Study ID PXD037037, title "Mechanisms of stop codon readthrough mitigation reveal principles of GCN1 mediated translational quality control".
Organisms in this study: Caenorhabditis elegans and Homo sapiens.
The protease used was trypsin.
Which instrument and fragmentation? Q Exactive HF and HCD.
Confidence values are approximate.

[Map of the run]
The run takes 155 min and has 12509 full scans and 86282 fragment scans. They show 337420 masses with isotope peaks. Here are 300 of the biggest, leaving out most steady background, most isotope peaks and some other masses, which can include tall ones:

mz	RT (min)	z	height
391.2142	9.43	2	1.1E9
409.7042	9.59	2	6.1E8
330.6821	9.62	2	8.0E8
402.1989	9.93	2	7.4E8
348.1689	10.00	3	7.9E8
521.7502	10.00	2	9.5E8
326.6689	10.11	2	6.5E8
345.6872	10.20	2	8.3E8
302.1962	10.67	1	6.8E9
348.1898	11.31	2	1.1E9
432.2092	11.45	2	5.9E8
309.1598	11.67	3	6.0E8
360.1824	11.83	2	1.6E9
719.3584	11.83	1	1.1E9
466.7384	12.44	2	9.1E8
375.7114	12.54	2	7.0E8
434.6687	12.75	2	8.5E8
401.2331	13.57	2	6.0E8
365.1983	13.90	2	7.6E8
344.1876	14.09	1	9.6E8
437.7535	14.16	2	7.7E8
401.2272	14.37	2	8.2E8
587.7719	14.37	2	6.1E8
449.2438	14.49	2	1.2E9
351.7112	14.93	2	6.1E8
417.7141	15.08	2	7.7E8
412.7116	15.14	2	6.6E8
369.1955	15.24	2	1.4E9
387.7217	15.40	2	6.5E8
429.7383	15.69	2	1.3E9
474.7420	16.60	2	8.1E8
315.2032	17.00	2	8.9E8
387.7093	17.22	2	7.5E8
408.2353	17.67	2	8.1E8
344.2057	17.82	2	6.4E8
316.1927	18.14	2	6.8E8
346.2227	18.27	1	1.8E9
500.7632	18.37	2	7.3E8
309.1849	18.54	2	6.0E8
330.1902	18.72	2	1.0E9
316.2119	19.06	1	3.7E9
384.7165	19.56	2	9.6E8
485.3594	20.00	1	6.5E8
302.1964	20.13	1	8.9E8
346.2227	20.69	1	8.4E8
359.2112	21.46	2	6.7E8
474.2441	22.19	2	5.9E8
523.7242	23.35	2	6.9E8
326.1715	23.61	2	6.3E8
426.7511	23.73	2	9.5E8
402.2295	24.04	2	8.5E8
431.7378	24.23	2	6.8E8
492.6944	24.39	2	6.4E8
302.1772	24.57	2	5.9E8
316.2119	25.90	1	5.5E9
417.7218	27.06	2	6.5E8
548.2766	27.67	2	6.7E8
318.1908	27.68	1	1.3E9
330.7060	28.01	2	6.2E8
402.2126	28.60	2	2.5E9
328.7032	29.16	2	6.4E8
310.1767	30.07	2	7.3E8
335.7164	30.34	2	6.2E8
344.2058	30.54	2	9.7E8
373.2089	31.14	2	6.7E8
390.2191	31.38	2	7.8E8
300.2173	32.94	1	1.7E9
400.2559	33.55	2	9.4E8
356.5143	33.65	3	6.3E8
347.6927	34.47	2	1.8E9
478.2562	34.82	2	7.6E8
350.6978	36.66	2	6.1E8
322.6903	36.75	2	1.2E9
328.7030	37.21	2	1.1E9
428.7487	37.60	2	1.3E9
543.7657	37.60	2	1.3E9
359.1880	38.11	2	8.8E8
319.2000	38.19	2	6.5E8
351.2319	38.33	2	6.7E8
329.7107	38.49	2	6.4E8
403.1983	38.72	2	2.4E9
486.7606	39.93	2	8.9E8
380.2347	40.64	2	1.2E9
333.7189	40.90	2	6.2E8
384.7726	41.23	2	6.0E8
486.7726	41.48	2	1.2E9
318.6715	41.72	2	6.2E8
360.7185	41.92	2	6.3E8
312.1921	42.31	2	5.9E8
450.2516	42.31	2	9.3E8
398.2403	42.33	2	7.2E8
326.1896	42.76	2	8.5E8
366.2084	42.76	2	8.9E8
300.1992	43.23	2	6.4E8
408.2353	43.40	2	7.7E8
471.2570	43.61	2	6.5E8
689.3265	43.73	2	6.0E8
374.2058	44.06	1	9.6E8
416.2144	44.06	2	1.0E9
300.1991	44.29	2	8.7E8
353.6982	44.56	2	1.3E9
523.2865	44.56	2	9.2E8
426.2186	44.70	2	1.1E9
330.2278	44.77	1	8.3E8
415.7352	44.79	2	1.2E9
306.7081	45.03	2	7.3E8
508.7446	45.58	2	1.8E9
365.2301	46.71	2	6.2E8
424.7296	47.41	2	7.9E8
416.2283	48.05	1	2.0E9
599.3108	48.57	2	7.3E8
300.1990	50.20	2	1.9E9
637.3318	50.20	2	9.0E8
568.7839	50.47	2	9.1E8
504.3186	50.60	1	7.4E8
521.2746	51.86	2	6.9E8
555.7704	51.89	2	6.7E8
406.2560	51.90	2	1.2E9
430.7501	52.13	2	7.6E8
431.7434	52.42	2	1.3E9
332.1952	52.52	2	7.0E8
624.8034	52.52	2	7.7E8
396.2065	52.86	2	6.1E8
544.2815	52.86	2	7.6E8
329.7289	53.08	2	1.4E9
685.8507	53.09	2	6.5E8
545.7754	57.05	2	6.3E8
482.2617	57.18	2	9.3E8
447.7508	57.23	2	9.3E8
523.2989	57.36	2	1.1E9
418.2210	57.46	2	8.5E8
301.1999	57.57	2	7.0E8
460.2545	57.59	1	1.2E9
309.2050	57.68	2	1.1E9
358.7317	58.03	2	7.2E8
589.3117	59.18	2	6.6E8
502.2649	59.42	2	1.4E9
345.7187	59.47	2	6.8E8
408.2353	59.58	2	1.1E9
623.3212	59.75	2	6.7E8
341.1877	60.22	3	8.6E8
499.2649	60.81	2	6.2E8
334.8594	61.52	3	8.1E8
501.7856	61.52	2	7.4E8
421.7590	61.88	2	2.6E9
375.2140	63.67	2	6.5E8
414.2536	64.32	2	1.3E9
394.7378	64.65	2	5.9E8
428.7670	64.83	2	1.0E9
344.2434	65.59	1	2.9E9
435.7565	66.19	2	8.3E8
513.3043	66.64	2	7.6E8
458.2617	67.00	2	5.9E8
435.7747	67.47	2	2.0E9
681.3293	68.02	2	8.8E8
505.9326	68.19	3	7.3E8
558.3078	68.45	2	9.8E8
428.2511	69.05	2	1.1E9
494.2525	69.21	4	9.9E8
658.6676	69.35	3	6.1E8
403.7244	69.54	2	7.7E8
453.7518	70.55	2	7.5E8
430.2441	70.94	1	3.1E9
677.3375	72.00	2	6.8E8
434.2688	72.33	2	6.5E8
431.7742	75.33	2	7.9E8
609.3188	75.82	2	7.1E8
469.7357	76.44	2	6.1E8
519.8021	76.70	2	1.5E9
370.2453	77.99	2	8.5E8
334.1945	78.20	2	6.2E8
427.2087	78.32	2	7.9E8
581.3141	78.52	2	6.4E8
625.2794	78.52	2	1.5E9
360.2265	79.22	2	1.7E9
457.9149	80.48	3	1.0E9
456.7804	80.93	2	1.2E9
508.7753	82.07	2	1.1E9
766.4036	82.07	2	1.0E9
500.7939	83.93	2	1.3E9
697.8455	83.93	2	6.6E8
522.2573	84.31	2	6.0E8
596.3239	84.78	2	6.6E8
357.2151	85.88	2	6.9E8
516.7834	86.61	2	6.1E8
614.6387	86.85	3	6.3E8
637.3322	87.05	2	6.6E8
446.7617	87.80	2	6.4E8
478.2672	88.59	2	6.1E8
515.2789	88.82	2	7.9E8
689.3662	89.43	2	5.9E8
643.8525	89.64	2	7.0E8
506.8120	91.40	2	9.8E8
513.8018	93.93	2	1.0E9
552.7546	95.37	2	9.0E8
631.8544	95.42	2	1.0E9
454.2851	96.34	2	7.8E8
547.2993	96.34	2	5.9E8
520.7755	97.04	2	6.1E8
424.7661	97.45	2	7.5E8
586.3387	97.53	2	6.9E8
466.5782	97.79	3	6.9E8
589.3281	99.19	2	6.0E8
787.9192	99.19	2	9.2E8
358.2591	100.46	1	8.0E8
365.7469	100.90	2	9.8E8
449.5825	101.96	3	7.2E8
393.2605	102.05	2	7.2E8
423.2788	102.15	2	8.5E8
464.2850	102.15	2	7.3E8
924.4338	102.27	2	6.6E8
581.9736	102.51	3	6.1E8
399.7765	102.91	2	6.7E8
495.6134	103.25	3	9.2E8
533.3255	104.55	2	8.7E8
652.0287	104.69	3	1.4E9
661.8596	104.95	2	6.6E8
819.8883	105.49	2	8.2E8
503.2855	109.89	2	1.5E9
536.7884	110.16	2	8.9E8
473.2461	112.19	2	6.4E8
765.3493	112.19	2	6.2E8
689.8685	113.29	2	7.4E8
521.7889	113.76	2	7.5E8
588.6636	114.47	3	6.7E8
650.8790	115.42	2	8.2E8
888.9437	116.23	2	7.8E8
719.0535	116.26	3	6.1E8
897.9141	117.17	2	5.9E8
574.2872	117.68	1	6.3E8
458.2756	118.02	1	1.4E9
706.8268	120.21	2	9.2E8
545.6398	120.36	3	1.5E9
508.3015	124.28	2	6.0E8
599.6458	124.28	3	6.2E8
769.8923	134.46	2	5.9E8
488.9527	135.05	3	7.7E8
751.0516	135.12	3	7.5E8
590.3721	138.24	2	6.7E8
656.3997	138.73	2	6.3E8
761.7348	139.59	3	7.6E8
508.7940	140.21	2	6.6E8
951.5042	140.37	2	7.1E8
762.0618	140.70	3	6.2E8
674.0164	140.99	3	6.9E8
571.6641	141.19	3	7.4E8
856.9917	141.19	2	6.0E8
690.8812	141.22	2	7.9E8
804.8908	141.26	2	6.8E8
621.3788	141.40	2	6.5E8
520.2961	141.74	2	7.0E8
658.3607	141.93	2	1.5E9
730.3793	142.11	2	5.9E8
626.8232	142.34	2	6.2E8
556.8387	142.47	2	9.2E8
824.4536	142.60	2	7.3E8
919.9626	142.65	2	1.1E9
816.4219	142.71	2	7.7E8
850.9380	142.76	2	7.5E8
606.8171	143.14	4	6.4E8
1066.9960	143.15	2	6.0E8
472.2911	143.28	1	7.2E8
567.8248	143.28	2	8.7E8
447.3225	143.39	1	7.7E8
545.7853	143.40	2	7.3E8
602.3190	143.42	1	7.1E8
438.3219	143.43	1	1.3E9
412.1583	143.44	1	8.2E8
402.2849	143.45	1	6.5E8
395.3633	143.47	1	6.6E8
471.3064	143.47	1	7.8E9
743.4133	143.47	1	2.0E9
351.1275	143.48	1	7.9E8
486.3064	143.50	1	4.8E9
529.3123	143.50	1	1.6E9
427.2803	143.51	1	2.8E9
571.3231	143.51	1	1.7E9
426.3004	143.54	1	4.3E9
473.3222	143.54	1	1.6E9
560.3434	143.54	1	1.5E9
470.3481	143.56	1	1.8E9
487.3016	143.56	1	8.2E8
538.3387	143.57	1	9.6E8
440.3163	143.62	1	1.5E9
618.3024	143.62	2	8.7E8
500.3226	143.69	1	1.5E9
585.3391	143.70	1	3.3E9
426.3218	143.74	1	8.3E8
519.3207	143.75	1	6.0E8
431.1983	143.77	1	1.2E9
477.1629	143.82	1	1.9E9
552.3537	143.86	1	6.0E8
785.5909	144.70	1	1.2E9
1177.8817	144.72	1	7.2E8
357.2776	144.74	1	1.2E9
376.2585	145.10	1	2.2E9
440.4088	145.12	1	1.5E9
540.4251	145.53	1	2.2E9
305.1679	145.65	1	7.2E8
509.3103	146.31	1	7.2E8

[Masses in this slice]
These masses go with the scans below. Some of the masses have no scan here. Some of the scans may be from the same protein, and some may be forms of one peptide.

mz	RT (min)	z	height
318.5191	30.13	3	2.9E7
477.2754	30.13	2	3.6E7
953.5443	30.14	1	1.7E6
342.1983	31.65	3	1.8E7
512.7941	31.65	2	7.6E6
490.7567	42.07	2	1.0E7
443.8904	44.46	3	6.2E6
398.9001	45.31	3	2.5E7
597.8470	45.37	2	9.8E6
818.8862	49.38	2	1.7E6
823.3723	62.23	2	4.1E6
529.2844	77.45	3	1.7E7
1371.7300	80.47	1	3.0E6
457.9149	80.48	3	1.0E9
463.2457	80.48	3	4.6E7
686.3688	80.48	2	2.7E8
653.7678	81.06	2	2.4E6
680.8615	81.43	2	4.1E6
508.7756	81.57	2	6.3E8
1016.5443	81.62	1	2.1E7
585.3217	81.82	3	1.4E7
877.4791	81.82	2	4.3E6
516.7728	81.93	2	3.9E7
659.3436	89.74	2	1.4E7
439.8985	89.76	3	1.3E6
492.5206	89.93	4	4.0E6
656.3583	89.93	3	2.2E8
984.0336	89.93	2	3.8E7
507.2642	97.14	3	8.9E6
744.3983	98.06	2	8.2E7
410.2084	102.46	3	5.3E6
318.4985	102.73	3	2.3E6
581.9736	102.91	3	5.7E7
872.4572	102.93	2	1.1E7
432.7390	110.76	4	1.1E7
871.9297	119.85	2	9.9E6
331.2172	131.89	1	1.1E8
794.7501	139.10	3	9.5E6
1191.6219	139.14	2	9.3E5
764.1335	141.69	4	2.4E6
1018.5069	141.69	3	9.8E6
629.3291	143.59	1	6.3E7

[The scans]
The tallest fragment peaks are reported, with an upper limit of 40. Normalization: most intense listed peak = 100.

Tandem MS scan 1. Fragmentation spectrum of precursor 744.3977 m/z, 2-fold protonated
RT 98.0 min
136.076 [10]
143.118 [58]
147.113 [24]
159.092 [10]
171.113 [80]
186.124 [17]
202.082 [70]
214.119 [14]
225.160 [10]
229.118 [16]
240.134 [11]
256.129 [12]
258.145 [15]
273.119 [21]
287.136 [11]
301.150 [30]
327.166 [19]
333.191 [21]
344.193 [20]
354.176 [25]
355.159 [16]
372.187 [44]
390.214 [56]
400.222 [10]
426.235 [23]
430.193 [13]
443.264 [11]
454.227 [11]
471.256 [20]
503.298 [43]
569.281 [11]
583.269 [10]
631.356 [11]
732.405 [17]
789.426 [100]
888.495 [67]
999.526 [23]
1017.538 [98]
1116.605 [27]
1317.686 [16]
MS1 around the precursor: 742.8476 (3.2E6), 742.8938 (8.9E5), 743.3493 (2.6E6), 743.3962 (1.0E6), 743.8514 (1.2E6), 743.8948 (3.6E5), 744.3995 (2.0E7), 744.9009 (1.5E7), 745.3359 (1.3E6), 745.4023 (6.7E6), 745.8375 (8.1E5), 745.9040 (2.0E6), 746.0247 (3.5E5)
Peaks accounted for: y1 = 147.113 | y2 = 333.191 | y3 = 390.214 | y4 = 503.298 | y5 = 631.356 | y6 = 732.405 | y7 = 789.426 | y8 = 888.495 | y9 = 1017.538 | y10 = 1116.605 | y12 = 1317.686 | b2 = 171.113 | b3 = 258.145 | b4 = 372.187 | b5 = 471.256 | y9-H2O = 999.526 | b3-H2O = 240.134 | b4-H2O = 354.176 | b4-NH3 = 355.159 | b5-NH3 = 454.227 | b6-NH3 = 583.269 | a2 = 143.118 | a4 = 344.193 | a5 = 443.264 | int. NV-CO = 186.124 | int. SN = 202.082 | int. NV = 214.119 | int. VE = 229.118 | int. ASN = 273.119 | int. GTQ = 287.136 | int. SNV = 301.150 | int. GTQL = 400.222 | int. SNVE = 430.193 | immonium W = 159.092
ID: VASNVEVGTQLGWK - near certain, 99%

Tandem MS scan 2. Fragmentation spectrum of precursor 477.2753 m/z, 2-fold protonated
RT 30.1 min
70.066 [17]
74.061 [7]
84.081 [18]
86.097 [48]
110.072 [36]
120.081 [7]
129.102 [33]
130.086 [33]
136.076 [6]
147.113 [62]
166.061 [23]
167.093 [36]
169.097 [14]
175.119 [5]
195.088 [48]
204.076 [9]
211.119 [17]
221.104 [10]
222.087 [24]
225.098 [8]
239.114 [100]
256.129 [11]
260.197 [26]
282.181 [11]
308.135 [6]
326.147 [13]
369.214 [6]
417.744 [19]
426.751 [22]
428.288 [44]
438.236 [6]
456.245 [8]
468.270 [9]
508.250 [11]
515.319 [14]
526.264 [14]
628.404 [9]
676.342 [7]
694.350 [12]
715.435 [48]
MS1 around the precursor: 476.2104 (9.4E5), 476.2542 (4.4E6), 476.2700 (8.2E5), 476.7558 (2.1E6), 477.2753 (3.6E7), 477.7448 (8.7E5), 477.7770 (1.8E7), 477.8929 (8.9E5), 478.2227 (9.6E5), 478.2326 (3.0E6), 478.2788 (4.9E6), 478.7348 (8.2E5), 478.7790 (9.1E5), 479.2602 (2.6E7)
Peaks accounted for: y1 = 147.113 | y2 = 260.197 | y4 = 428.288 | y5 = 515.319 | y6 = 628.404 | y7 = 715.435 | y8 2+ = 426.751 | b2 = 239.114 | b3 = 326.147 | b5 = 526.264 | b7 = 694.350 | y1-H2O = 129.102 | y1-NH3 = 130.086 | y8-H2O 2+ = 417.744 | b2-H2O = 221.104 | b3-H2O = 308.135 | b5-H2O = 508.250 | b7-H2O = 676.342 | a1 = 74.061 | a2 = 211.119 | parent-H2O 2+ = 468.270 | int. PA = 169.097 | int. HS = 225.098 | int. SPA = 256.129 | int. PAL = 282.181 | int. LSPA = 369.214 | immonium P = 70.066 | immonium K-NH3 = 84.081 | immonium L/I = 86.097 | immonium H = 110.072
ID: THSLSPALK - near certain, 99%

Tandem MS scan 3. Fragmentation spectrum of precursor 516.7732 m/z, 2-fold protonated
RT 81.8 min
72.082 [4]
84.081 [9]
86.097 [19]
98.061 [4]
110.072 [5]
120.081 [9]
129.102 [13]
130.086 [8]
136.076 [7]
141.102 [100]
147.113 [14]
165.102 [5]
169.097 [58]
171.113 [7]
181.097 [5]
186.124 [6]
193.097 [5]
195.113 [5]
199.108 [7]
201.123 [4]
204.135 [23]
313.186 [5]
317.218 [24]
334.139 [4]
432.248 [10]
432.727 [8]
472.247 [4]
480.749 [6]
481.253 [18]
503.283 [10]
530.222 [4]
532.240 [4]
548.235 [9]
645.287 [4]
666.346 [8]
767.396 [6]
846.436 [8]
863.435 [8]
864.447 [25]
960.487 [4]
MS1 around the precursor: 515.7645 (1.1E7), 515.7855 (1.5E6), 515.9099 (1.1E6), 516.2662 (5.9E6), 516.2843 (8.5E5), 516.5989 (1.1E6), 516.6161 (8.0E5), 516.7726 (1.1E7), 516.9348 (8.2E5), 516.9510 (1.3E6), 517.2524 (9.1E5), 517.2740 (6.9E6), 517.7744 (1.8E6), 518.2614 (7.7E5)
Peaks accounted for: -
ID: unassigned

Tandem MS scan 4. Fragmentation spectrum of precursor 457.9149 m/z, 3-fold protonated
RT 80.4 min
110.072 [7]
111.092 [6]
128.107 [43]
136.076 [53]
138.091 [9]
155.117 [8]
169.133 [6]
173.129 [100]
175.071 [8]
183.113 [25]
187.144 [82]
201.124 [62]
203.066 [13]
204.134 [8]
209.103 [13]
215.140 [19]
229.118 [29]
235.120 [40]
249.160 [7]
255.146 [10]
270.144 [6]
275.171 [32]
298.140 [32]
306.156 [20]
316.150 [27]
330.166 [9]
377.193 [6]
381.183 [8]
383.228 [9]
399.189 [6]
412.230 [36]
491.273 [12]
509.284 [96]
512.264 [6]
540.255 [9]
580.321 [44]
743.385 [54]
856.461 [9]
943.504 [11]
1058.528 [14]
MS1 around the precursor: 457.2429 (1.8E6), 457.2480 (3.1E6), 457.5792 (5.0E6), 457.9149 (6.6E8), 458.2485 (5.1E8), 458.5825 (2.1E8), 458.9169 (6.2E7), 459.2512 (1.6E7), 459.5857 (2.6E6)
Peaks accounted for: y2 = 204.134 | y3 = 275.171 | y3 2+ = 138.091 | y4 = 412.230 | y5 = 509.284 | y5 2+ = 255.146 | y6 = 580.321 | y7 = 743.385 | y8 = 856.461 | y9 = 943.504 | y10 = 1058.528 | b2 = 201.124 | b2-H2O = 183.113 | a2 = 173.129 | int. DS-CO = 175.071 | int. TL-CO = 187.144 | int. DS = 203.066 | int. HA = 209.103 | int. TL = 215.140 | int. LD = 229.118 | int. PH = 235.120 | int. LDS-H2O = 298.140 | int. APH = 306.156 | int. LDS = 316.150 | int. TLD = 330.166 | int. APHA = 377.193 | immonium H = 110.072 | immonium Y = 136.076
ID: VTLDSLYAPHAGK - near certain, 99%

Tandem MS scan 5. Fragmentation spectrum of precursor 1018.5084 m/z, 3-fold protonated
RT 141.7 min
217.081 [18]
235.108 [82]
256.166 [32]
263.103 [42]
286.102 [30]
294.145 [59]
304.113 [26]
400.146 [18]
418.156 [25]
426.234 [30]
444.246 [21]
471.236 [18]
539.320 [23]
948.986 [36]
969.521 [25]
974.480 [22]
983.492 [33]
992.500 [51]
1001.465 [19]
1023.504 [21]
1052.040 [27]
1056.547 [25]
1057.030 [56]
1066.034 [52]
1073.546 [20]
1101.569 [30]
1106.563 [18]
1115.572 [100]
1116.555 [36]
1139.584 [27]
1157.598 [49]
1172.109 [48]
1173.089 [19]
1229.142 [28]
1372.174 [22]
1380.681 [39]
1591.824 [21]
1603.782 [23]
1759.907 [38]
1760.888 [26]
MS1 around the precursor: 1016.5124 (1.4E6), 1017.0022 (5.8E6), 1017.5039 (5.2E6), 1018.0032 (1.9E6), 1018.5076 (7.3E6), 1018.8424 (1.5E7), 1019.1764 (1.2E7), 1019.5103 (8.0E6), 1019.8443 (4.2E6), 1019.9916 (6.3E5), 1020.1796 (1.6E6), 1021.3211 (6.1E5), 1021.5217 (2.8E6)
Peaks accounted for: y3 = 294.145 | b3 = 256.166 | b5 = 444.246 | b10 = 969.521 | b11 = 1056.547 | b12 = 1157.598 | b17 = 1759.907 | b18 2+ = 948.986 | b19 2+ = 992.500 | b20 2+ = 1066.034 | b21 2+ = 1115.572 | b22 2+ = 1172.109 | b23 2+ = 1229.142 | b26 2+ = 1380.681 | b5-H2O = 426.234 | b6-H2O = 539.320 | b12-H2O = 1139.584 | b19-H2O 2+ = 983.492 | b20-H2O 2+ = 1057.030 | b21-H2O 2+ = 1106.563 | b26-NH3 2+ = 1372.174 | int. TD = 217.081 | int. SF = 235.108 | int. DF = 263.103 | int. STD-H2O = 286.102 | int. STD = 304.113 | int. NSTD = 418.156 | int. HSFV = 471.236
ID: LAATSLAFGHSTPQYTLHSFVINSTDFGA - very likely, 90%

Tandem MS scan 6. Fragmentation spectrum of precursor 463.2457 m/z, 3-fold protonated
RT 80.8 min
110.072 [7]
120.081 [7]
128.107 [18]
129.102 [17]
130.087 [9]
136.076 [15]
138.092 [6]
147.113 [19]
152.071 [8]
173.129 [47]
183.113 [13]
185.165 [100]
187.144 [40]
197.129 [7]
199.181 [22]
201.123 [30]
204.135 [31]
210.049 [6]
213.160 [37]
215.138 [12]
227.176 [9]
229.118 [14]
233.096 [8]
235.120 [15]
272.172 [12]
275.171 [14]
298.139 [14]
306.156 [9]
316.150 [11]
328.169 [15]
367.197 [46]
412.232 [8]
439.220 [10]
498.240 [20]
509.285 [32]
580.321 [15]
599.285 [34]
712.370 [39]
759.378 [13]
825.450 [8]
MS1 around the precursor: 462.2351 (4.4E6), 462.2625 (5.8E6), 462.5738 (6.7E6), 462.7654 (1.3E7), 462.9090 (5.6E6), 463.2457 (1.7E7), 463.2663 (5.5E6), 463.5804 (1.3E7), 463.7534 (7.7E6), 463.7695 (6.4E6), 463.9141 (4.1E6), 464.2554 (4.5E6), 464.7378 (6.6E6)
Peaks accounted for: -
ID: no confident match

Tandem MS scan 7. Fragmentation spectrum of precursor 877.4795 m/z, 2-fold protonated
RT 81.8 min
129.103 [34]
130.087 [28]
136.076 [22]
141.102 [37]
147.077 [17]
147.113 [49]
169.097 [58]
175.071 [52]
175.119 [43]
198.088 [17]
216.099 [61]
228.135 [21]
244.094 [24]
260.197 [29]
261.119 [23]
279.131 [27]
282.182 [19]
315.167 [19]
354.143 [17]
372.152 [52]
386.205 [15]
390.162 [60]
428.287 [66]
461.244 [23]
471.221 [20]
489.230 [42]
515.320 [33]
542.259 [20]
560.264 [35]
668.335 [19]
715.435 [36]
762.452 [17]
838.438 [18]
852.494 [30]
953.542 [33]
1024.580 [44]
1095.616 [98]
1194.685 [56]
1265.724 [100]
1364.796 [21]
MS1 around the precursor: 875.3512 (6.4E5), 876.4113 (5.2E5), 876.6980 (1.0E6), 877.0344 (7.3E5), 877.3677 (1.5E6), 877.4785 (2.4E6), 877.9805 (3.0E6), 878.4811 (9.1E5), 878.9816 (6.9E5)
Compared with scan 2, the neutral mass is about 800.41 Da heavier. Shared peaks include scan 2's y1, y2, y4, y5 and y7.
Peaks accounted for: y1 = 147.113 | y2 = 260.197 | y4 = 428.287 | y5 = 515.320 | y7 = 715.435 | y8 = 852.494 | y9 = 953.542 | y10 = 1024.580 | y11 = 1095.616 | y12 = 1194.685 | y13 = 1265.724 | y14 = 1364.796 | b2 = 175.071 | b4 = 390.162 | b5 = 489.230 | b6 = 560.264 | y1-H2O = 129.103 | y1-NH3 = 130.087 | b3-H2O = 244.094 | b4-H2O = 372.152 | b5-H2O = 471.221 | b6-H2O = 542.259 | a2 = 147.077 | int. PA-CO = 141.102 | int. PA = 169.097 | int. SQ-H2O = 198.088 | int. SQ = 216.099 | int. QV = 228.135 | int. PAL = 282.182 | int. SQV = 315.167 | int. SQVA = 386.205
ID: SSSQVAVAATHSLSPALK - near certain, 99%

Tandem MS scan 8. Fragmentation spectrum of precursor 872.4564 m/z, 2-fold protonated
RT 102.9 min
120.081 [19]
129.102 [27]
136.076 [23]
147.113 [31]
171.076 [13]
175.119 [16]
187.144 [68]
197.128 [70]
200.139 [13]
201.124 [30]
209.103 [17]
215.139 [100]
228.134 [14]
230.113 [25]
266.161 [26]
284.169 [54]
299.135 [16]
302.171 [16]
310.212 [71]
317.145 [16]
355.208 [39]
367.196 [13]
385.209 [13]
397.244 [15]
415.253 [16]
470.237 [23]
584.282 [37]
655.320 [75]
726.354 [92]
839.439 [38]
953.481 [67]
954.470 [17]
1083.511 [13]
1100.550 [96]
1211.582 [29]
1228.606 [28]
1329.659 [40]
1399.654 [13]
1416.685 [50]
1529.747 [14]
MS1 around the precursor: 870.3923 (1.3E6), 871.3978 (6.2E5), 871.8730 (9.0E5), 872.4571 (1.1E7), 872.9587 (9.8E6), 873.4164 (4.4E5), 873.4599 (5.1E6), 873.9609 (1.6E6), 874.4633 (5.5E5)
Peaks accounted for: y1 = 147.113 | y2 = 284.169 | y3 = 355.208 | y4 = 470.237 | y5 = 584.282 | y6 = 655.320 | y7 = 726.354 | y8 = 839.439 | y9 = 953.481 | y10 = 1100.550 | y11 = 1228.606 | y12 = 1329.659 | y13 = 1416.685 | b2 = 215.139 | b4 = 415.253 | y1-H2O = 129.102 | y2-H2O = 266.161 | y10-NH3 = 1083.511 | y11-NH3 = 1211.582 | y13-NH3 = 1399.654 | b2-H2O = 197.128 | b3-H2O = 310.212 | b4-H2O = 397.244 | a2 = 187.144 | int. NL-CO = 200.139 | int. LS = 201.124 | int. AH = 209.103 | int. NL = 228.134 | int. TQ = 230.113 | int. STQ-H2O = 299.135 | int. TLS = 302.171 | int. STQ = 317.145 | immonium F = 120.081
ID: LTLSTQFNLAANDAHK - near certain, 99%

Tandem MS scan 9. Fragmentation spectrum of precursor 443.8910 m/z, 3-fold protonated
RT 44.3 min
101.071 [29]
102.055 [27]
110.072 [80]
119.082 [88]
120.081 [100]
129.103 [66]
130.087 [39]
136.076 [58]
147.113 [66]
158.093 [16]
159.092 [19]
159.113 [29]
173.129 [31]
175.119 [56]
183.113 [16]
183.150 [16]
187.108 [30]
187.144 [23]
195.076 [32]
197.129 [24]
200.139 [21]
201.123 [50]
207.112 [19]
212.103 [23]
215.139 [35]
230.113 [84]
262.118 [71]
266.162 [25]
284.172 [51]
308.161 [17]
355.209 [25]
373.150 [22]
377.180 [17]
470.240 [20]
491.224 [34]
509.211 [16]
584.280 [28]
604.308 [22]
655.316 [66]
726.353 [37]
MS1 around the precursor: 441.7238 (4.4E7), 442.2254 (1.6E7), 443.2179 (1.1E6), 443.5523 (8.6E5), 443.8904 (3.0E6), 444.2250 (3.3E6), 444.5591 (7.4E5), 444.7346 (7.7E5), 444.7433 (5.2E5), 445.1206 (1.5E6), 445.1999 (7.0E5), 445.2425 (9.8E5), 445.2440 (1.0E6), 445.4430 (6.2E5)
Against scan 8, the neutral mass is about 414.25 Da lighter. The peaks in common include scan 8's y1, y2, y3, y4, y5, y6 and y7.
Peaks accounted for: y1 = 147.113 | y2 = 284.172 | y3 = 355.209 | y4 = 470.240 | y5 = 584.280 | y6 = 655.316 | y7 = 726.353 | b2 = 230.113 | b3 = 377.180 | b4 = 491.224 | b5 = 604.308 | y1-H2O = 129.103 | y1-NH3 = 130.087 | y2-H2O = 266.162 | b2-H2O = 212.103 | int. FN = 262.118 | immonium Q = 101.071 | immonium H = 110.072 | immonium F = 120.081
ID: TQFNLAANDAHK - near certain, 99%

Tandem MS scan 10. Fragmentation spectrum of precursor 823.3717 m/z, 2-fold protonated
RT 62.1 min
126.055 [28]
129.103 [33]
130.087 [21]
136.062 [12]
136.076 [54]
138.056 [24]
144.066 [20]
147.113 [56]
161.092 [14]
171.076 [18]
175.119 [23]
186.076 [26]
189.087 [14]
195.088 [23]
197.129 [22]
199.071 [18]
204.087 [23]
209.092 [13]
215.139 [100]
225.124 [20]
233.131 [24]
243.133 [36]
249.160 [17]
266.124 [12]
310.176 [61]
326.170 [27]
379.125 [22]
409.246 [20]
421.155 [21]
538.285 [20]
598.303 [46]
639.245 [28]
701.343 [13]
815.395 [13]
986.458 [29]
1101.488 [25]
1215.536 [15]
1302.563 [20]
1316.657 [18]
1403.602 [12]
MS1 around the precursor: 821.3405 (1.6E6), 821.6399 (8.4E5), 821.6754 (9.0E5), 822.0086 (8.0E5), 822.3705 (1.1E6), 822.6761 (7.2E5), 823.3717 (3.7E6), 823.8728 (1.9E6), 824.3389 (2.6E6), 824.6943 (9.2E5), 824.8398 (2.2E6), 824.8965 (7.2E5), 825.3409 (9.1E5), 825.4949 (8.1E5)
Peaks accounted for: y1 = 147.113 | y2 = 310.176 | y3 = 409.246 | y4 = 538.285 | y5 = 701.343 | y6 = 815.395 | y8 = 986.458 | y9 = 1101.488 | y10 = 1215.536 | y11 = 1302.563 | y12 = 1403.602 | b2 = 243.133 | y1-H2O = 129.103 | y1-NH3 = 130.087 | b2-H2O = 225.124 | b3-H2O = 326.170 | a2 = 215.139 | int. TS-CO = 161.092 | int. TS-H2O = 171.076 | int. TS = 189.087 | immonium Y = 136.076
ID: ELTSNDGNNYEVYK - near certain, 99%

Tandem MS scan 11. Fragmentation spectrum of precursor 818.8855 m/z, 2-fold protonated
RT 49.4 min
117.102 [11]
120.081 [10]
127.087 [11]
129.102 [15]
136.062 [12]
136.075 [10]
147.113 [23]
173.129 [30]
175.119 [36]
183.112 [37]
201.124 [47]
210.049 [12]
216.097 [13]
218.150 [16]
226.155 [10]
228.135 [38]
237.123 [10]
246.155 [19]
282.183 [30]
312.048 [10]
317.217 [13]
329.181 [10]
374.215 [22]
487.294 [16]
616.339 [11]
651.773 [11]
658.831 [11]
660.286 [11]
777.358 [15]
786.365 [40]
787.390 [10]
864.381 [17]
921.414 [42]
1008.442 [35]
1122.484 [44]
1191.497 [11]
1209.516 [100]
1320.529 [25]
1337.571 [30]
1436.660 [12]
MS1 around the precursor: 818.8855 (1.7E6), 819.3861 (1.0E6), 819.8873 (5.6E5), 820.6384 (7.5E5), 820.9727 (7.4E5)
Peaks accounted for: -
ID: no confident match

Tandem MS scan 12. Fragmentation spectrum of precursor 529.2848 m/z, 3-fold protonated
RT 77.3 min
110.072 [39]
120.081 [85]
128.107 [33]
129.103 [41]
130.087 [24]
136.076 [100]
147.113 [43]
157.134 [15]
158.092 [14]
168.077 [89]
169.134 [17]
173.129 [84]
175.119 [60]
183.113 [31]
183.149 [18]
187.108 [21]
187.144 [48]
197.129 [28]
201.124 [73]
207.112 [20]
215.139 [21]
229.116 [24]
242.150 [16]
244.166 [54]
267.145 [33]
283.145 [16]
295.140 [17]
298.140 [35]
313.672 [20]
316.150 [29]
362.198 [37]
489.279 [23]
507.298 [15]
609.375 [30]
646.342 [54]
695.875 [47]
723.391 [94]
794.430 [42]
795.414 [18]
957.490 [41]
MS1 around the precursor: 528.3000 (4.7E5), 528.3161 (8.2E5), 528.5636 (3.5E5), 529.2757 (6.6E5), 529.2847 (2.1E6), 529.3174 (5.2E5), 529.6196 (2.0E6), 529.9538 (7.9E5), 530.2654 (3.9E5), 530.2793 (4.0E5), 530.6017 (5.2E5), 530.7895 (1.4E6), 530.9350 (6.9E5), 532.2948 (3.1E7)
Relative to scan 4, the neutral mass is about 214.11 Da heavier. Shared peaks include scan 4's b2. Moved by the same mass, divided by the ion's charge: that scan's y3 to 489.279 (y4 here), y5 to 723.391 (y6 here), y5 2+ to 362.198 (y6 2+ here), y6 to 794.430 (y7 here), y7 to 957.490 (y8 here).
Peaks accounted for: y1 = 175.119 | y4 = 489.279 | y5 2+ = 313.672 | y6 = 723.391 | y6 2+ = 362.198 | y7 = 794.430 | y8 = 957.490 | b2 = 201.124 | y1-NH3 = 158.092 | b2-H2O = 183.113 | a2 = 173.129 | int. TL-CO = 187.144 | int. TL-H2O = 197.129 | int. TL = 215.139 | int. LD = 229.116 | int. LDS-H2O = 298.140 | int. LDS = 316.150 | immonium H = 110.072 | immonium Y = 136.076
ID: VTLDSLYAPHAGK(cm)R - likely, 70%; alternatively another sequence or form - long shot, 30%

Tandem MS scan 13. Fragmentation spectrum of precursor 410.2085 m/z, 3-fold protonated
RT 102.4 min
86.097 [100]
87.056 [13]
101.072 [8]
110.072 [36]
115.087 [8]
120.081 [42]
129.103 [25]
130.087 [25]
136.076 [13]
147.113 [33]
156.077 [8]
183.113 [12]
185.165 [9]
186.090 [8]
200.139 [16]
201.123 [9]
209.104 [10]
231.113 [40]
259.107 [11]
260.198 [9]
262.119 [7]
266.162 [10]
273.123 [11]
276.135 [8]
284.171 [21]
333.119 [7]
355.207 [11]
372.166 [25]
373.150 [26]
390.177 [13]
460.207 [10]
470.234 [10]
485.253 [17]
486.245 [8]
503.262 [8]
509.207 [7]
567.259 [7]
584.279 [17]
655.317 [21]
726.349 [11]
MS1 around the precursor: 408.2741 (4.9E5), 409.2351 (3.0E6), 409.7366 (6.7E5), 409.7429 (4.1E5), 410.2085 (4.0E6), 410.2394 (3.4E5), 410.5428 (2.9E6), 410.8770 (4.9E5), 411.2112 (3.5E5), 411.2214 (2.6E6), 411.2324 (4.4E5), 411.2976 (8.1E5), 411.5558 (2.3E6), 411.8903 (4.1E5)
Against scan 9, the neutral mass is about 101.05 Da lighter. Recurring here: scan 9's y1, y2, y3, y4, y5, y6 and y7. Shifted by that mass: that scan's b3 to 276.135 (b2 here), b4 to 390.177 (b3 here), b5 to 503.262 (b4 here).
Peaks accounted for: y1 = 147.113 | y2 = 284.171 | y3 = 355.207 | y4 = 470.234 | y5 = 584.279 | y6 = 655.317 | y7 = 726.349 | b2 = 276.135 | b3 = 390.177 | b4 = 503.262 | y1-H2O = 129.103 | y1-NH3 = 130.087 | y2-H2O = 266.162 | y5-NH3 = 567.259 | b2-NH3 = 259.107 | b3-H2O = 372.166 | b3-NH3 = 373.150 | b4-H2O = 485.253 | a1 = 101.072 | int. AH = 209.104 | int. FN = 262.119 | immonium L/I = 86.097 | immonium N = 87.056 | immonium H = 110.072 | immonium F = 120.081
ID: QFNLAANDAHK - near certain, 99%

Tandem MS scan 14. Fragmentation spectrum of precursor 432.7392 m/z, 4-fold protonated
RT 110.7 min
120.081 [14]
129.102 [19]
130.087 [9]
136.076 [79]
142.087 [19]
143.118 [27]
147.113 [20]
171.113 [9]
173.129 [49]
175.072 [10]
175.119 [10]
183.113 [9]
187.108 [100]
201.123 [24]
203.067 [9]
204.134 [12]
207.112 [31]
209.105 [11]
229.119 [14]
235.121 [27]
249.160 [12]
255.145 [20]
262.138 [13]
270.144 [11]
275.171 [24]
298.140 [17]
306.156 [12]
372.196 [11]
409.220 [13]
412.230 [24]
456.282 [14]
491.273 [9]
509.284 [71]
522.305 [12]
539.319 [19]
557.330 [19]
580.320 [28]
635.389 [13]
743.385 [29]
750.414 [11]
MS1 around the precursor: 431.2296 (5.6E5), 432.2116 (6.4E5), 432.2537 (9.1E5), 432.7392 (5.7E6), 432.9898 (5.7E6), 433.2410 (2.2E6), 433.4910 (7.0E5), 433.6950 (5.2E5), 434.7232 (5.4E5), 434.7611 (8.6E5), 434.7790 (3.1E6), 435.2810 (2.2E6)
Relative to scan 4, the neutral mass is about 356.20 Da heavier. The peaks in common include that scan's y2, y3, y4, y5, y5 2+, y6 and y7. Moved by the same mass: that scan's b2 to 557.330 (b5 here).
Peaks accounted for: y1 = 147.113 | y2 = 204.134 | y3 = 275.171 | y4 = 412.230 | y5 = 509.284 | y5 2+ = 255.145 | y6 = 580.320 | y7 = 743.385 | y7 2+ = 372.196 | b2 = 171.113 | b4 = 456.282 | b5 = 557.330 | y1-H2O = 129.102 | y1-NH3 = 130.087 | y2-NH3 = 187.108 | b5-H2O = 539.319 | a2 = 143.118 | int. VT-CO = 173.129 | int. DS-CO = 175.072 | int. VT-H2O = 183.113 | int. VT = 201.123 | int. DS = 203.067 | int. HA = 209.105 | int. LD = 229.119 | int. PH = 235.121 | int. APH = 306.156 | immonium Y = 136.076
ID: GLK(cm)VTLDSLYAPHAGK - likely, 65%; alternatively another sequence or form - long shot, 35%

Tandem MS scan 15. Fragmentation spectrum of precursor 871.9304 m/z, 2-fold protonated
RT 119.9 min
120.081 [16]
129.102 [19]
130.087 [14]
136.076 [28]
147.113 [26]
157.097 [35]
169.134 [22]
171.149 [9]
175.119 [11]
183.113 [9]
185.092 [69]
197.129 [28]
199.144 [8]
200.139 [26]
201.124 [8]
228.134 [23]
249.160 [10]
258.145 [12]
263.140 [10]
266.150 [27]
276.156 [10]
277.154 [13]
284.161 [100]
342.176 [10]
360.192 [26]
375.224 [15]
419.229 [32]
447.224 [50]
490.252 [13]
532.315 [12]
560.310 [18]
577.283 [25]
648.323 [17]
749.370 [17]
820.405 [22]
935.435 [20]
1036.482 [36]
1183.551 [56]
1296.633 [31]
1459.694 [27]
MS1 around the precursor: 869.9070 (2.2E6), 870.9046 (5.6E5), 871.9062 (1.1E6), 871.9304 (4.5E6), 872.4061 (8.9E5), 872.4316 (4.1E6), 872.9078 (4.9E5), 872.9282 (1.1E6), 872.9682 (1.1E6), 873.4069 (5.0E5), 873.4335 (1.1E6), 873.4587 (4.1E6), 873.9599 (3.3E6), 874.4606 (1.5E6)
Peaks accounted for: y1 = 147.113 | y2 = 276.156 | y3 = 375.224 | y4 = 490.252 | y5 = 577.283 | y6 = 648.323 | y7 = 749.370 | y8 = 820.405 | y9 = 935.435 | y10 = 1036.482 | y11 = 1183.551 | y12 = 1296.633 | y13 = 1459.694 | b2 = 185.092 | b3 = 284.161 | b4 = 447.224 | b5 = 560.310 | y1-H2O = 129.102 | y1-NH3 = 130.087 | y2-H2O = 258.145 | b3-H2O = 266.150 | a2 = 157.097 | a4 = 419.229 | a5 = 532.315 | int. PV-CO = 169.134 | int. PV = 197.129 | int. YL-CO = 249.160 | int. VY = 263.140 | int. YL = 277.154 | int. PVY = 360.192 | immonium F = 120.081 | immonium Y = 136.076
ID: SPVYLFTDATASDVEK - near certain, 99%

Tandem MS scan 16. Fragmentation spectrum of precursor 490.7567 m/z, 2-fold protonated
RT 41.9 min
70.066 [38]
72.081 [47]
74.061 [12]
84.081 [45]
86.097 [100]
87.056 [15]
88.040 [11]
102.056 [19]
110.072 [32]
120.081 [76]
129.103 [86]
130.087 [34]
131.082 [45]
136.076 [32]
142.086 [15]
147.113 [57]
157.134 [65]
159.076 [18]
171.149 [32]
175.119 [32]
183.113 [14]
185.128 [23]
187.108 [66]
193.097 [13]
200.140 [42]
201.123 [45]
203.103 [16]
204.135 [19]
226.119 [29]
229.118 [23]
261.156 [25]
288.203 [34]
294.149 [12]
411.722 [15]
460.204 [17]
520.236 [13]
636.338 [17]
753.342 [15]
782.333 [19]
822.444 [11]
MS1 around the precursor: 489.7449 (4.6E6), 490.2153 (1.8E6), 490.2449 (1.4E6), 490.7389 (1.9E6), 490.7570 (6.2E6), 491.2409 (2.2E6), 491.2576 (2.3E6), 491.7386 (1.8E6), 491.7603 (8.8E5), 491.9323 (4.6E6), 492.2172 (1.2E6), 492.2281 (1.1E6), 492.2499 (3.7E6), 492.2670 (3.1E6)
Peaks accounted for: y1 = 147.113 | y2 = 261.156 | y5 = 636.338 | y6 = 822.444 | y6 2+ = 411.722 | b2 = 159.076 | b4 = 460.204 | y1-H2O = 129.103 | y1-NH3 = 130.087 | a2 = 131.082 | immonium K-NH3 = 84.081 | immonium L/I = 86.097 | immonium N = 87.056 | immonium D = 88.040 | immonium F = 120.081
ID: SAK(cm)DLFNK - likely, 75%; alternatively another sequence or form - long shot, 25%

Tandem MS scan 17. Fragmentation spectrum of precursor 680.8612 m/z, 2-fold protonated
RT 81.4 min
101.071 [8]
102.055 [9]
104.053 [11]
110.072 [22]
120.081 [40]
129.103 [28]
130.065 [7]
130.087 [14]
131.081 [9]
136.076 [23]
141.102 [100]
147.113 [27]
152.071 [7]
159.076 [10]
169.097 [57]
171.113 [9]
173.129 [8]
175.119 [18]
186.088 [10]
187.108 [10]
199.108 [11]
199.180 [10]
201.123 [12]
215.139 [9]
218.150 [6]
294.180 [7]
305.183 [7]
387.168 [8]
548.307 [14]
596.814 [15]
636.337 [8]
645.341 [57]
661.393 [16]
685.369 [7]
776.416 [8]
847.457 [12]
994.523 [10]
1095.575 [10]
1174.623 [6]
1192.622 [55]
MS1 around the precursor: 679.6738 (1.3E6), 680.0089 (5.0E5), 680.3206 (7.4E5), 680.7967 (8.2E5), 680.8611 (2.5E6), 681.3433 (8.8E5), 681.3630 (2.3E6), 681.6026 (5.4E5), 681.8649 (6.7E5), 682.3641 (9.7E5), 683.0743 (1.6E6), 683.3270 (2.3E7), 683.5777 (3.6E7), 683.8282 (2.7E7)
Peaks accounted for: y1 = 147.113 | y2 = 218.150 | y3 = 305.183 | y5 = 548.307 | y6 = 661.393 | y7 = 776.416 | y8 = 847.457 | y9 = 994.523 | y10 = 1095.575 | y11 = 1192.622 | y11 2+ = 596.814 | y12 2+ = 645.341 | b2 = 169.097 | y1-H2O = 129.103 | y1-NH3 = 130.087 | y2-NH3 = 201.123 | y11-H2O = 1174.623 | y12-H2O 2+ = 636.337 | a2 = 141.102 | int. SA-CO = 131.081 | int. SA = 159.076 | int. LG = 171.113 | int. PT = 199.108 | immonium F = 120.081
ID: APPTFADLGK(cm)SAK - likely, 75%; alternatively another sequence or form - long shot, 25%

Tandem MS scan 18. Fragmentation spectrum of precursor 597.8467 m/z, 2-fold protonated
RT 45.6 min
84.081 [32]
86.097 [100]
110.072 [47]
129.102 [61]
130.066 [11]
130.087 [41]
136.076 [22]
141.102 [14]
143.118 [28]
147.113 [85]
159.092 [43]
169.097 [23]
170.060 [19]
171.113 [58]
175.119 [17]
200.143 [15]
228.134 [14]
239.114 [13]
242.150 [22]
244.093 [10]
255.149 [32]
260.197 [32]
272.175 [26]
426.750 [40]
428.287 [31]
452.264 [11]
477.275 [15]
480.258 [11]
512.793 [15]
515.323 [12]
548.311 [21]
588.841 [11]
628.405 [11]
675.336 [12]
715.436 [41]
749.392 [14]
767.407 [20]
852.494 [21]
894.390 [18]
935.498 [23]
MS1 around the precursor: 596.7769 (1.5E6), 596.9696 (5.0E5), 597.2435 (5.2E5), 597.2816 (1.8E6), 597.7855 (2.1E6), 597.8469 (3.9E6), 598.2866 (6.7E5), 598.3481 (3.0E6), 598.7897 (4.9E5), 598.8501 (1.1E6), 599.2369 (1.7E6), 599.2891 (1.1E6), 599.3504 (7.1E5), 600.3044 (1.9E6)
Against scan 2, this peptide measures about 241.14 Da heavier. Recurring here: scan 2's y1, y2, y4, y5, y6, y7 and y8 2+. Moved by the same mass: that scan's b2 to 480.258 (b5 here), b5 to 767.407 (b8 here), b7 to 935.498 (b10 here).
Peaks accounted for: y1 = 147.113 | y2 = 260.197 | y4 = 428.287 | y5 = 515.323 | y6 = 628.405 | y7 = 715.436 | y8 = 852.494 | y8 2+ = 426.750 | y9 2+ = 477.275 | y10 2+ = 512.793 | y11 2+ = 548.311 | b2 = 171.113 | b3 = 242.150 | b5 = 480.258 | b8 = 767.407 | b10 = 935.498 | y1-H2O = 129.102 | y1-NH3 = 130.087 | b8-H2O = 749.392 | a2 = 143.118 | a5 = 452.264 | parent-H2O 2+ = 588.841 | int. PA-CO = 141.102 | int. PA = 169.097 | int. TH = 239.114 | immonium K-NH3 = 84.081 | immonium L/I = 86.097 | immonium H = 110.072
ID: VAATHSLSPALK - near certain, 99%

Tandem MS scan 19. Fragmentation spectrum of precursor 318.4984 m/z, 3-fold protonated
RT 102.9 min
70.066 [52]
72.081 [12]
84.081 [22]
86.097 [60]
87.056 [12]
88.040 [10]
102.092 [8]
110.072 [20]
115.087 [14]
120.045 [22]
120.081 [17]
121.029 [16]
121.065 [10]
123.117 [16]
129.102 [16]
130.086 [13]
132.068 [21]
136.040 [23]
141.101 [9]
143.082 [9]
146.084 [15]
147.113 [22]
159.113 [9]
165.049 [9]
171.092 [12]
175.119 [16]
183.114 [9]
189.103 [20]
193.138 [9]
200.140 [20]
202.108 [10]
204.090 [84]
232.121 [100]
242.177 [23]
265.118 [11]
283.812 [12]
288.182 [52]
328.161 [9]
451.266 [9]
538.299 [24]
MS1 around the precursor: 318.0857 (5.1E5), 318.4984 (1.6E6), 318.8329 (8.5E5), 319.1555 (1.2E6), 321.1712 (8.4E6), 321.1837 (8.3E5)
Peaks accounted for: y1 = 147.113 | y6 2+ = 328.161 | y1-H2O = 129.102 | y1-NH3 = 130.086 | a1 = 87.056 | a2 = 200.140 | immonium K-NH3 = 84.081 | immonium L/I = 86.097 | immonium D = 88.040 | immonium H = 110.072
ID: NLAANDAHK - long shot, 35%; alternatively another sequence or form - likely, 65%

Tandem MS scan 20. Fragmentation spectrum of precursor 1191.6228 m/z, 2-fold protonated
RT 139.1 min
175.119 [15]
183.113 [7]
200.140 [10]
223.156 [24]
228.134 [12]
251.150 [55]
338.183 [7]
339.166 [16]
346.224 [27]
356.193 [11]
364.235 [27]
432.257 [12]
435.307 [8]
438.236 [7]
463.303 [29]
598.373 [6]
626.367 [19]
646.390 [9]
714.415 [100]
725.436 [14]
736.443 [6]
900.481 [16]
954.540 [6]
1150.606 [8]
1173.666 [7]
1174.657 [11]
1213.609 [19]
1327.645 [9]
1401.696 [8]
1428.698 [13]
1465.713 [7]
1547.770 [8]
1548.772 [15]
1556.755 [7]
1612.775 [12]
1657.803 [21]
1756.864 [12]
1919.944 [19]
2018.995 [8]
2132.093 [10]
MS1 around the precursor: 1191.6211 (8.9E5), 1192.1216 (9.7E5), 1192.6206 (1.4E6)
Peaks accounted for: y1 = 175.119 | y6 = 714.415 | y8 = 900.481 | y11 = 1213.609 | y12 = 1327.645 | y13 = 1428.698 | y14 = 1556.755 | y15 = 1657.803 | y16 = 1756.864 | y17 = 1919.944 | y18 = 2018.995 | y19 = 2132.093 | b2 = 251.150 | b3 = 364.235 | b4 = 463.303 | b5 = 626.367 | b6 = 725.436 | b8 = 954.540 | b3-H2O = 346.224 | a2 = 223.156 | a4 = 435.307 | a5 = 598.373
ID: HLLVYVTQTNPTDADPSELLR - near certain, 99%

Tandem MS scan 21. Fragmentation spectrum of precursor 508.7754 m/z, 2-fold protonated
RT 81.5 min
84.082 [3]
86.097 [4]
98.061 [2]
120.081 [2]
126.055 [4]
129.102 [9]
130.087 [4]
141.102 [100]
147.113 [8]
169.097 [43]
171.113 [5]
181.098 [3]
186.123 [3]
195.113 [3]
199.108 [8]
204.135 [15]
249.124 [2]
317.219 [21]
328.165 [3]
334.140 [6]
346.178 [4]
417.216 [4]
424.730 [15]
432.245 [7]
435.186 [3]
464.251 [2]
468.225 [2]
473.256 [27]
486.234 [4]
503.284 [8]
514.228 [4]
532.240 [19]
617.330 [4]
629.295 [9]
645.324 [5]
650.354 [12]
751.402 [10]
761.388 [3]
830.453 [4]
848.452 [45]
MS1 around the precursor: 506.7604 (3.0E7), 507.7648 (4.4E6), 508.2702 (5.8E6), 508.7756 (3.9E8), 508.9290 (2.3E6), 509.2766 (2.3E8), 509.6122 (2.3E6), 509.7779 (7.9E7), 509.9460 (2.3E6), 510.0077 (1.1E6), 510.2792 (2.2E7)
Peaks accounted for: y1 = 147.113 | y2 = 204.135 | y3 = 317.219 | y4 = 432.245 | y5 = 503.284 | y6 = 650.354 | y7 = 751.402 | y8 = 848.452 | y8 2+ = 424.730 | y9 2+ = 473.256 | b2 = 169.097 | y1-H2O = 129.102 | y1-NH3 = 130.087 | y2-H2O = 186.123 | y9-H2O 2+ = 464.251 | a2 = 141.102 | int. LG = 171.113 | int. PT-H2O = 181.098 | int. PP = 195.113 | int. PT = 199.108 | int. TF = 249.124 | int. PTF-H2O = 328.165 | int. FAD = 334.140 | int. PTF = 346.178 | int. PTFA = 417.216 | int. TFAD = 435.186 | int. PTFAD = 532.240 | int. PPTFAD = 629.295 | int. PTFADL = 645.324 | immonium K-NH3 = 84.082 | immonium L/I = 86.097 | immonium F = 120.081
ID: APPTFADLGK - near certain, 99%

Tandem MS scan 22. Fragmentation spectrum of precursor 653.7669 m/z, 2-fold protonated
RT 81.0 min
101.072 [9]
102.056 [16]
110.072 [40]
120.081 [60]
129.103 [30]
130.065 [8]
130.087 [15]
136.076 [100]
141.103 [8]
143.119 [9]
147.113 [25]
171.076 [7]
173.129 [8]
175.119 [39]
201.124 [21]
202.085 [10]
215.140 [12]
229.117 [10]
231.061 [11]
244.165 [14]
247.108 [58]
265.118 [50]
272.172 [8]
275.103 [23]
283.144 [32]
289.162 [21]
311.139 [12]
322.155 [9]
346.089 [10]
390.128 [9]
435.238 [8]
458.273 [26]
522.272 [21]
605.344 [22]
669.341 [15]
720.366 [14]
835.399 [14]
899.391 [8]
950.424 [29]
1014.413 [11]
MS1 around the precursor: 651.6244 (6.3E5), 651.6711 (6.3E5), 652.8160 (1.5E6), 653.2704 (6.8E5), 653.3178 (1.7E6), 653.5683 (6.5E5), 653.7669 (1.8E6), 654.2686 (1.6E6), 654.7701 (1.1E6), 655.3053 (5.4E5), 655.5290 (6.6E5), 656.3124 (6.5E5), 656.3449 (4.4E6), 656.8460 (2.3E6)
Peaks accounted for: y1 = 175.119 | y2 = 322.155 | y3 = 435.238 | y4 = 522.272 | y5 = 669.341 | y7 = 899.391 | y8 = 1014.413 | y4-CH4SO = 458.273 | y5-CH4SO = 605.344 | y6-CH4SO = 720.366 | y7-CH4SO = 835.399 | y8-CH4SO = 950.424 | b2-H2O = 275.103 | b3-H2O = 390.128 | a1 = 102.056 | a2 = 265.118 | int. SL-CO = 173.129 | int. SL = 201.124 | int. DD = 231.061 | int. DDD = 346.089 | immonium F = 120.081 | immonium Y = 136.076
ID: EYDDDFSLM(ox)R - near certain, 99%

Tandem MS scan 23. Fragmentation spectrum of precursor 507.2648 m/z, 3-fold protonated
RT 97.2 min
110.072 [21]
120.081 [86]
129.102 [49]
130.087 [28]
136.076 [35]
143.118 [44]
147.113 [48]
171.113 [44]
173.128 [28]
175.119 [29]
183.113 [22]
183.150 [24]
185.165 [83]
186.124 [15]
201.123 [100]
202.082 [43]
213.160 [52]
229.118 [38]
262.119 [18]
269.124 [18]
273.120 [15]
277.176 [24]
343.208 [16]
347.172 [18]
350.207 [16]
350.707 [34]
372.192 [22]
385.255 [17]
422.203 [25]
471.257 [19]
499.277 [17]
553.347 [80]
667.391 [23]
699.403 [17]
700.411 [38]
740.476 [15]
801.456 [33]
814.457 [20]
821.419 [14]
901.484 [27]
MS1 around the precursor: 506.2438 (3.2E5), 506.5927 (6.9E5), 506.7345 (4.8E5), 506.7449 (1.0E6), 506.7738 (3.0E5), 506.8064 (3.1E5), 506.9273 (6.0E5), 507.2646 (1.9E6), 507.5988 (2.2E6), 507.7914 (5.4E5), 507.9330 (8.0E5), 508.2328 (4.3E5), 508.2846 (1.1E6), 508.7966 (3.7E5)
Peaks accounted for: y1 = 147.113 | y3 = 422.203 | y7 = 821.419 | b2 = 171.113 | b4 = 372.192 | b5 = 471.257 | y1-H2O = 129.102 | y1-NH3 = 130.087 | y2-H2O = 347.172 | a2 = 143.118
ID: VASNVEVGTQLGW(diox)K - toss-up, 40%; alternatively another sequence or form - toss-up, 60%

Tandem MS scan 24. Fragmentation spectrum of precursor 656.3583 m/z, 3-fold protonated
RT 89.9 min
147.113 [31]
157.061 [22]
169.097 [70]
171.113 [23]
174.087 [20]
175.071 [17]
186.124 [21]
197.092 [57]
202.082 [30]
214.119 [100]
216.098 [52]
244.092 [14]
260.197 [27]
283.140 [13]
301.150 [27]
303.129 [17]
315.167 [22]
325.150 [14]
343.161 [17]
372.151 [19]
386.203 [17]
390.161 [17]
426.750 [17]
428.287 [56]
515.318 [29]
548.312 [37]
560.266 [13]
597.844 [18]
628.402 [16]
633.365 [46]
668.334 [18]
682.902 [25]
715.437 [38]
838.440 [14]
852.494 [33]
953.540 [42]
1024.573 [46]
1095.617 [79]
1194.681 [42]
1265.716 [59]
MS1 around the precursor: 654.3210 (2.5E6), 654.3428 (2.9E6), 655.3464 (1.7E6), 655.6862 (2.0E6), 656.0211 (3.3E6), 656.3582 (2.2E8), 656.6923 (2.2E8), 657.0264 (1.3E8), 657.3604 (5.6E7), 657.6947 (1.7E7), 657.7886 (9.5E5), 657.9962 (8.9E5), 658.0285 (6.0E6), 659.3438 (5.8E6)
Compared with scan 7, the neutral mass is about 213.11 Da heavier. Shared peaks include that scan's y5, y7, y8, y9, y10, y11, y12 and y13.
Peaks accounted for: y1 = 147.113 | y2 = 260.197 | y4 = 428.287 | y5 = 515.318 | y6 = 628.402 | y7 = 715.437 | y8 = 852.494 | y8 2+ = 426.750 | y9 = 953.540 | y10 = 1024.573 | y11 = 1095.617 | y11 2+ = 548.312 | y12 = 1194.681 | y12 2+ = 597.844 | y13 = 1265.716 | y13 2+ = 633.365 | y14 2+ = 682.902 | b2 = 214.119 | b3 = 301.150 | b2-NH3 = 197.092 | b3-H2O = 283.140 | a2 = 186.124 | int. SS-H2O = 157.061 | int. PA = 169.097 | int. VA = 171.113 | int. NS-CO = 174.087 | int. SS = 175.071 | int. NS = 202.082 | int. SQ = 216.098 | int. SSQ = 303.129 | int. SQV = 315.167 | int. SQVA = 386.203 | int. SSSQ = 390.161
ID: VNSSSQVAVAATHSLSPALK - near certain, 99%

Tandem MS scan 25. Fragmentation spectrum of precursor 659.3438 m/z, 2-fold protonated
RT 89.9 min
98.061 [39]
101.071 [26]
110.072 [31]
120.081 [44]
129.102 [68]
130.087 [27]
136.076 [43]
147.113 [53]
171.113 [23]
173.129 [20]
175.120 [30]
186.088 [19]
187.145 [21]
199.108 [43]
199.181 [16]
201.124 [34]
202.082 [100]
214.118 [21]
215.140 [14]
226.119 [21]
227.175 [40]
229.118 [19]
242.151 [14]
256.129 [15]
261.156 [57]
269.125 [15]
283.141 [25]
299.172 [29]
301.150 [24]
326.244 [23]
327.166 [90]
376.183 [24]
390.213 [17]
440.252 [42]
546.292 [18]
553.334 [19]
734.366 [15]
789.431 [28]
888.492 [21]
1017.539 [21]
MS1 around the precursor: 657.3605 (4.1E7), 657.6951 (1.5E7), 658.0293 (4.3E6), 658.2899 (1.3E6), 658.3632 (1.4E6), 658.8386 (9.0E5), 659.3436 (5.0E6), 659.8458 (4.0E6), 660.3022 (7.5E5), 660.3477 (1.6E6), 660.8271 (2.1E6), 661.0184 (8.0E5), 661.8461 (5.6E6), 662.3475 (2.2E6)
Against scan 1, this peptide measures about 170.11 Da lighter. The peaks in common include scan 1's y1, y3, y7, y8 and y9. Shifted by that mass: scan 1's b4 to 202.082 (b2 here), b5 to 301.150 (b3 here).
Peaks accounted for: y1 = 147.113 | y3 = 390.213 | y7 = 789.431 | y8 = 888.492 | y9 = 1017.539 | b2 = 202.082 | b3 = 301.150 | y1-H2O = 129.102 | y1-NH3 = 130.087 | b3-H2O = 283.141 | int. QLG = 299.172 | immonium Q = 101.071
ID: SNVEVGTQLGWK - near certain, 99%

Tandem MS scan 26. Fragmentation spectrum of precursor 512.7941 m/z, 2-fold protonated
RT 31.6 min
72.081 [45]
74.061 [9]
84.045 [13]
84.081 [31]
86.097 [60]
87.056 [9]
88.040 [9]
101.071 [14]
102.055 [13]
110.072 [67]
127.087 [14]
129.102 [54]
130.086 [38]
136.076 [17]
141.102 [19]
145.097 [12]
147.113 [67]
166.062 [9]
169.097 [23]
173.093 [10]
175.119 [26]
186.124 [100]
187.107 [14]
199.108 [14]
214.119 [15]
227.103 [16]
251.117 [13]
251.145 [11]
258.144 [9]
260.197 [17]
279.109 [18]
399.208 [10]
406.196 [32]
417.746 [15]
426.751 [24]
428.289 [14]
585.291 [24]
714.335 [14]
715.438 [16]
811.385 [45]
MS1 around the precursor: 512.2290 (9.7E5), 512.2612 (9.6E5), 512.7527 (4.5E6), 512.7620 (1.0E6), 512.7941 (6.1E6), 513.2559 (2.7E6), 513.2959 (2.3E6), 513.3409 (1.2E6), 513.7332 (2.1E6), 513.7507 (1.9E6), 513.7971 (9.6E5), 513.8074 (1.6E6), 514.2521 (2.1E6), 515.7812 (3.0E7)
Against scan 2, this peptide measures about 71.04 Da heavier. Recurring here: that scan's y1, y2, y4, y7 and y8 2+.
Peaks accounted for: y1 = 147.113 | y2 = 260.197 | y4 = 428.289 | y7 = 715.438 | y8 2+ = 426.751 | b2 = 173.093 | y1-H2O = 129.102 | y1-NH3 = 130.086 | y8-H2O 2+ = 417.746 | a2 = 145.097 | immonium T = 74.061 | immonium K-NH3 = 84.081 | immonium L/I = 86.097 | immonium H = 110.072
ID: ATHSLSPALK - near certain, 99%

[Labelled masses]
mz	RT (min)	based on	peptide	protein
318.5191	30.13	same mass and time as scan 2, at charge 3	THSLSPALK	vdac-1
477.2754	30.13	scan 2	THSLSPALK	vdac-1
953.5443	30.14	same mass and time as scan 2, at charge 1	THSLSPALK	vdac-1
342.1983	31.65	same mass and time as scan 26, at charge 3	ATHSLSPALK	vdac-1
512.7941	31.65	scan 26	ATHSLSPALK	vdac-1
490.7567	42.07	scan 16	SAK(cm)DLFNK (uncertain)	vdac-1, if the peptide is right
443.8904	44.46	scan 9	TQFNLAANDAHK	vdac-1
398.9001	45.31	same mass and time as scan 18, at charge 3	VAATHSLSPALK	vdac-1
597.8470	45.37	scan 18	VAATHSLSPALK	vdac-1
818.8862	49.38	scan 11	unknown	-
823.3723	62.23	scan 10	ELTSNDGNNYEVYK	hrg-11.3
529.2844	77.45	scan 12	VTLDSLYAPHAGK(cm)R (uncertain)	vdac-1, if the peptide is right
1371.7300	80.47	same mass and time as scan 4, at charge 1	VTLDSLYAPHAGK	vdac-1
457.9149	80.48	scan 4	VTLDSLYAPHAGK	vdac-1
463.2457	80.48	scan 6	unknown	-
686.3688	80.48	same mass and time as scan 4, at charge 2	VTLDSLYAPHAGK	vdac-1
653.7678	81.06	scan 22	EYDDDFSLM(ox)R	ctg-2
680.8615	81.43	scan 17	APPTFADLGK(cm)SAK (uncertain)	vdac-1, if the peptide is right
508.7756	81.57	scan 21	APPTFADLGK	vdac-1
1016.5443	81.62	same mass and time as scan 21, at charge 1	APPTFADLGK	vdac-1
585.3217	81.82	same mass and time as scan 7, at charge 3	SSSQVAVAATHSLSPALK	vdac-1
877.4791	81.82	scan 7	SSSQVAVAATHSLSPALK	vdac-1
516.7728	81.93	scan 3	unknown	-
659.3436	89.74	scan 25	SNVEVGTQLGWK	vdac-1
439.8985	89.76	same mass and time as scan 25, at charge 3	SNVEVGTQLGWK	vdac-1
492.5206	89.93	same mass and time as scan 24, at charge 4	VNSSSQVAVAATHSLSPALK	vdac-1
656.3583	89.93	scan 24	VNSSSQVAVAATHSLSPALK	vdac-1
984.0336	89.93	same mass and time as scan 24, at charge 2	VNSSSQVAVAATHSLSPALK	vdac-1
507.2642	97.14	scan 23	VASNVEVGTQLGW(diox)K (only a guess)	vdac-1, if the peptide is right
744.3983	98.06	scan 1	VASNVEVGTQLGWK	vdac-1
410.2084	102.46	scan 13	QFNLAANDAHK	vdac-1
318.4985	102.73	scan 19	NLAANDAHK (only a guess)	vdac-1, if the peptide is right
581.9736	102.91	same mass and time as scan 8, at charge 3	LTLSTQFNLAANDAHK	vdac-1
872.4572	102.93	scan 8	LTLSTQFNLAANDAHK	vdac-1
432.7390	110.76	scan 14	GLK(cm)VTLDSLYAPHAGK (uncertain)	vdac-1, if the peptide is right
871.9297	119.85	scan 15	SPVYLFTDATASDVEK	hrg-11.3
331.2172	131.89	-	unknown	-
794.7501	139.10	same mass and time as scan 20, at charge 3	HLLVYVTQTNPTDADPSELLR	hrg-11.3
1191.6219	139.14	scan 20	HLLVYVTQTNPTDADPSELLR	hrg-11.3
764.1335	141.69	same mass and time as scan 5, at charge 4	LAATSLAFGHSTPQYTLHSFVINSTDFGA	vdac-1
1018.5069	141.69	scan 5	LAATSLAFGHSTPQYTLHSFVINSTDFGA	vdac-1
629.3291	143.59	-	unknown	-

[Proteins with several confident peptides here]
- Scans 1, 2, 4, 5, 7, 8, 9, 13, 18, 21, 24, 25 and 26: 13 peptides of Probable voltage-dependent anion-selective channel (vdac-1, Q21752). These scans cover residues 2-11, 98-110, 164-192, 198-211 and 237-272 of its 283 residues. Scans 12, 14, 16, 17, 19 and 23 may belong here too.
- Scans 10, 15 and 20: 3 peptides of C-type LECtin (hrg-11.3, G5ECR0). These scans cover residues 409-422, 482-497 and 2021-2041 of its 2103 residues.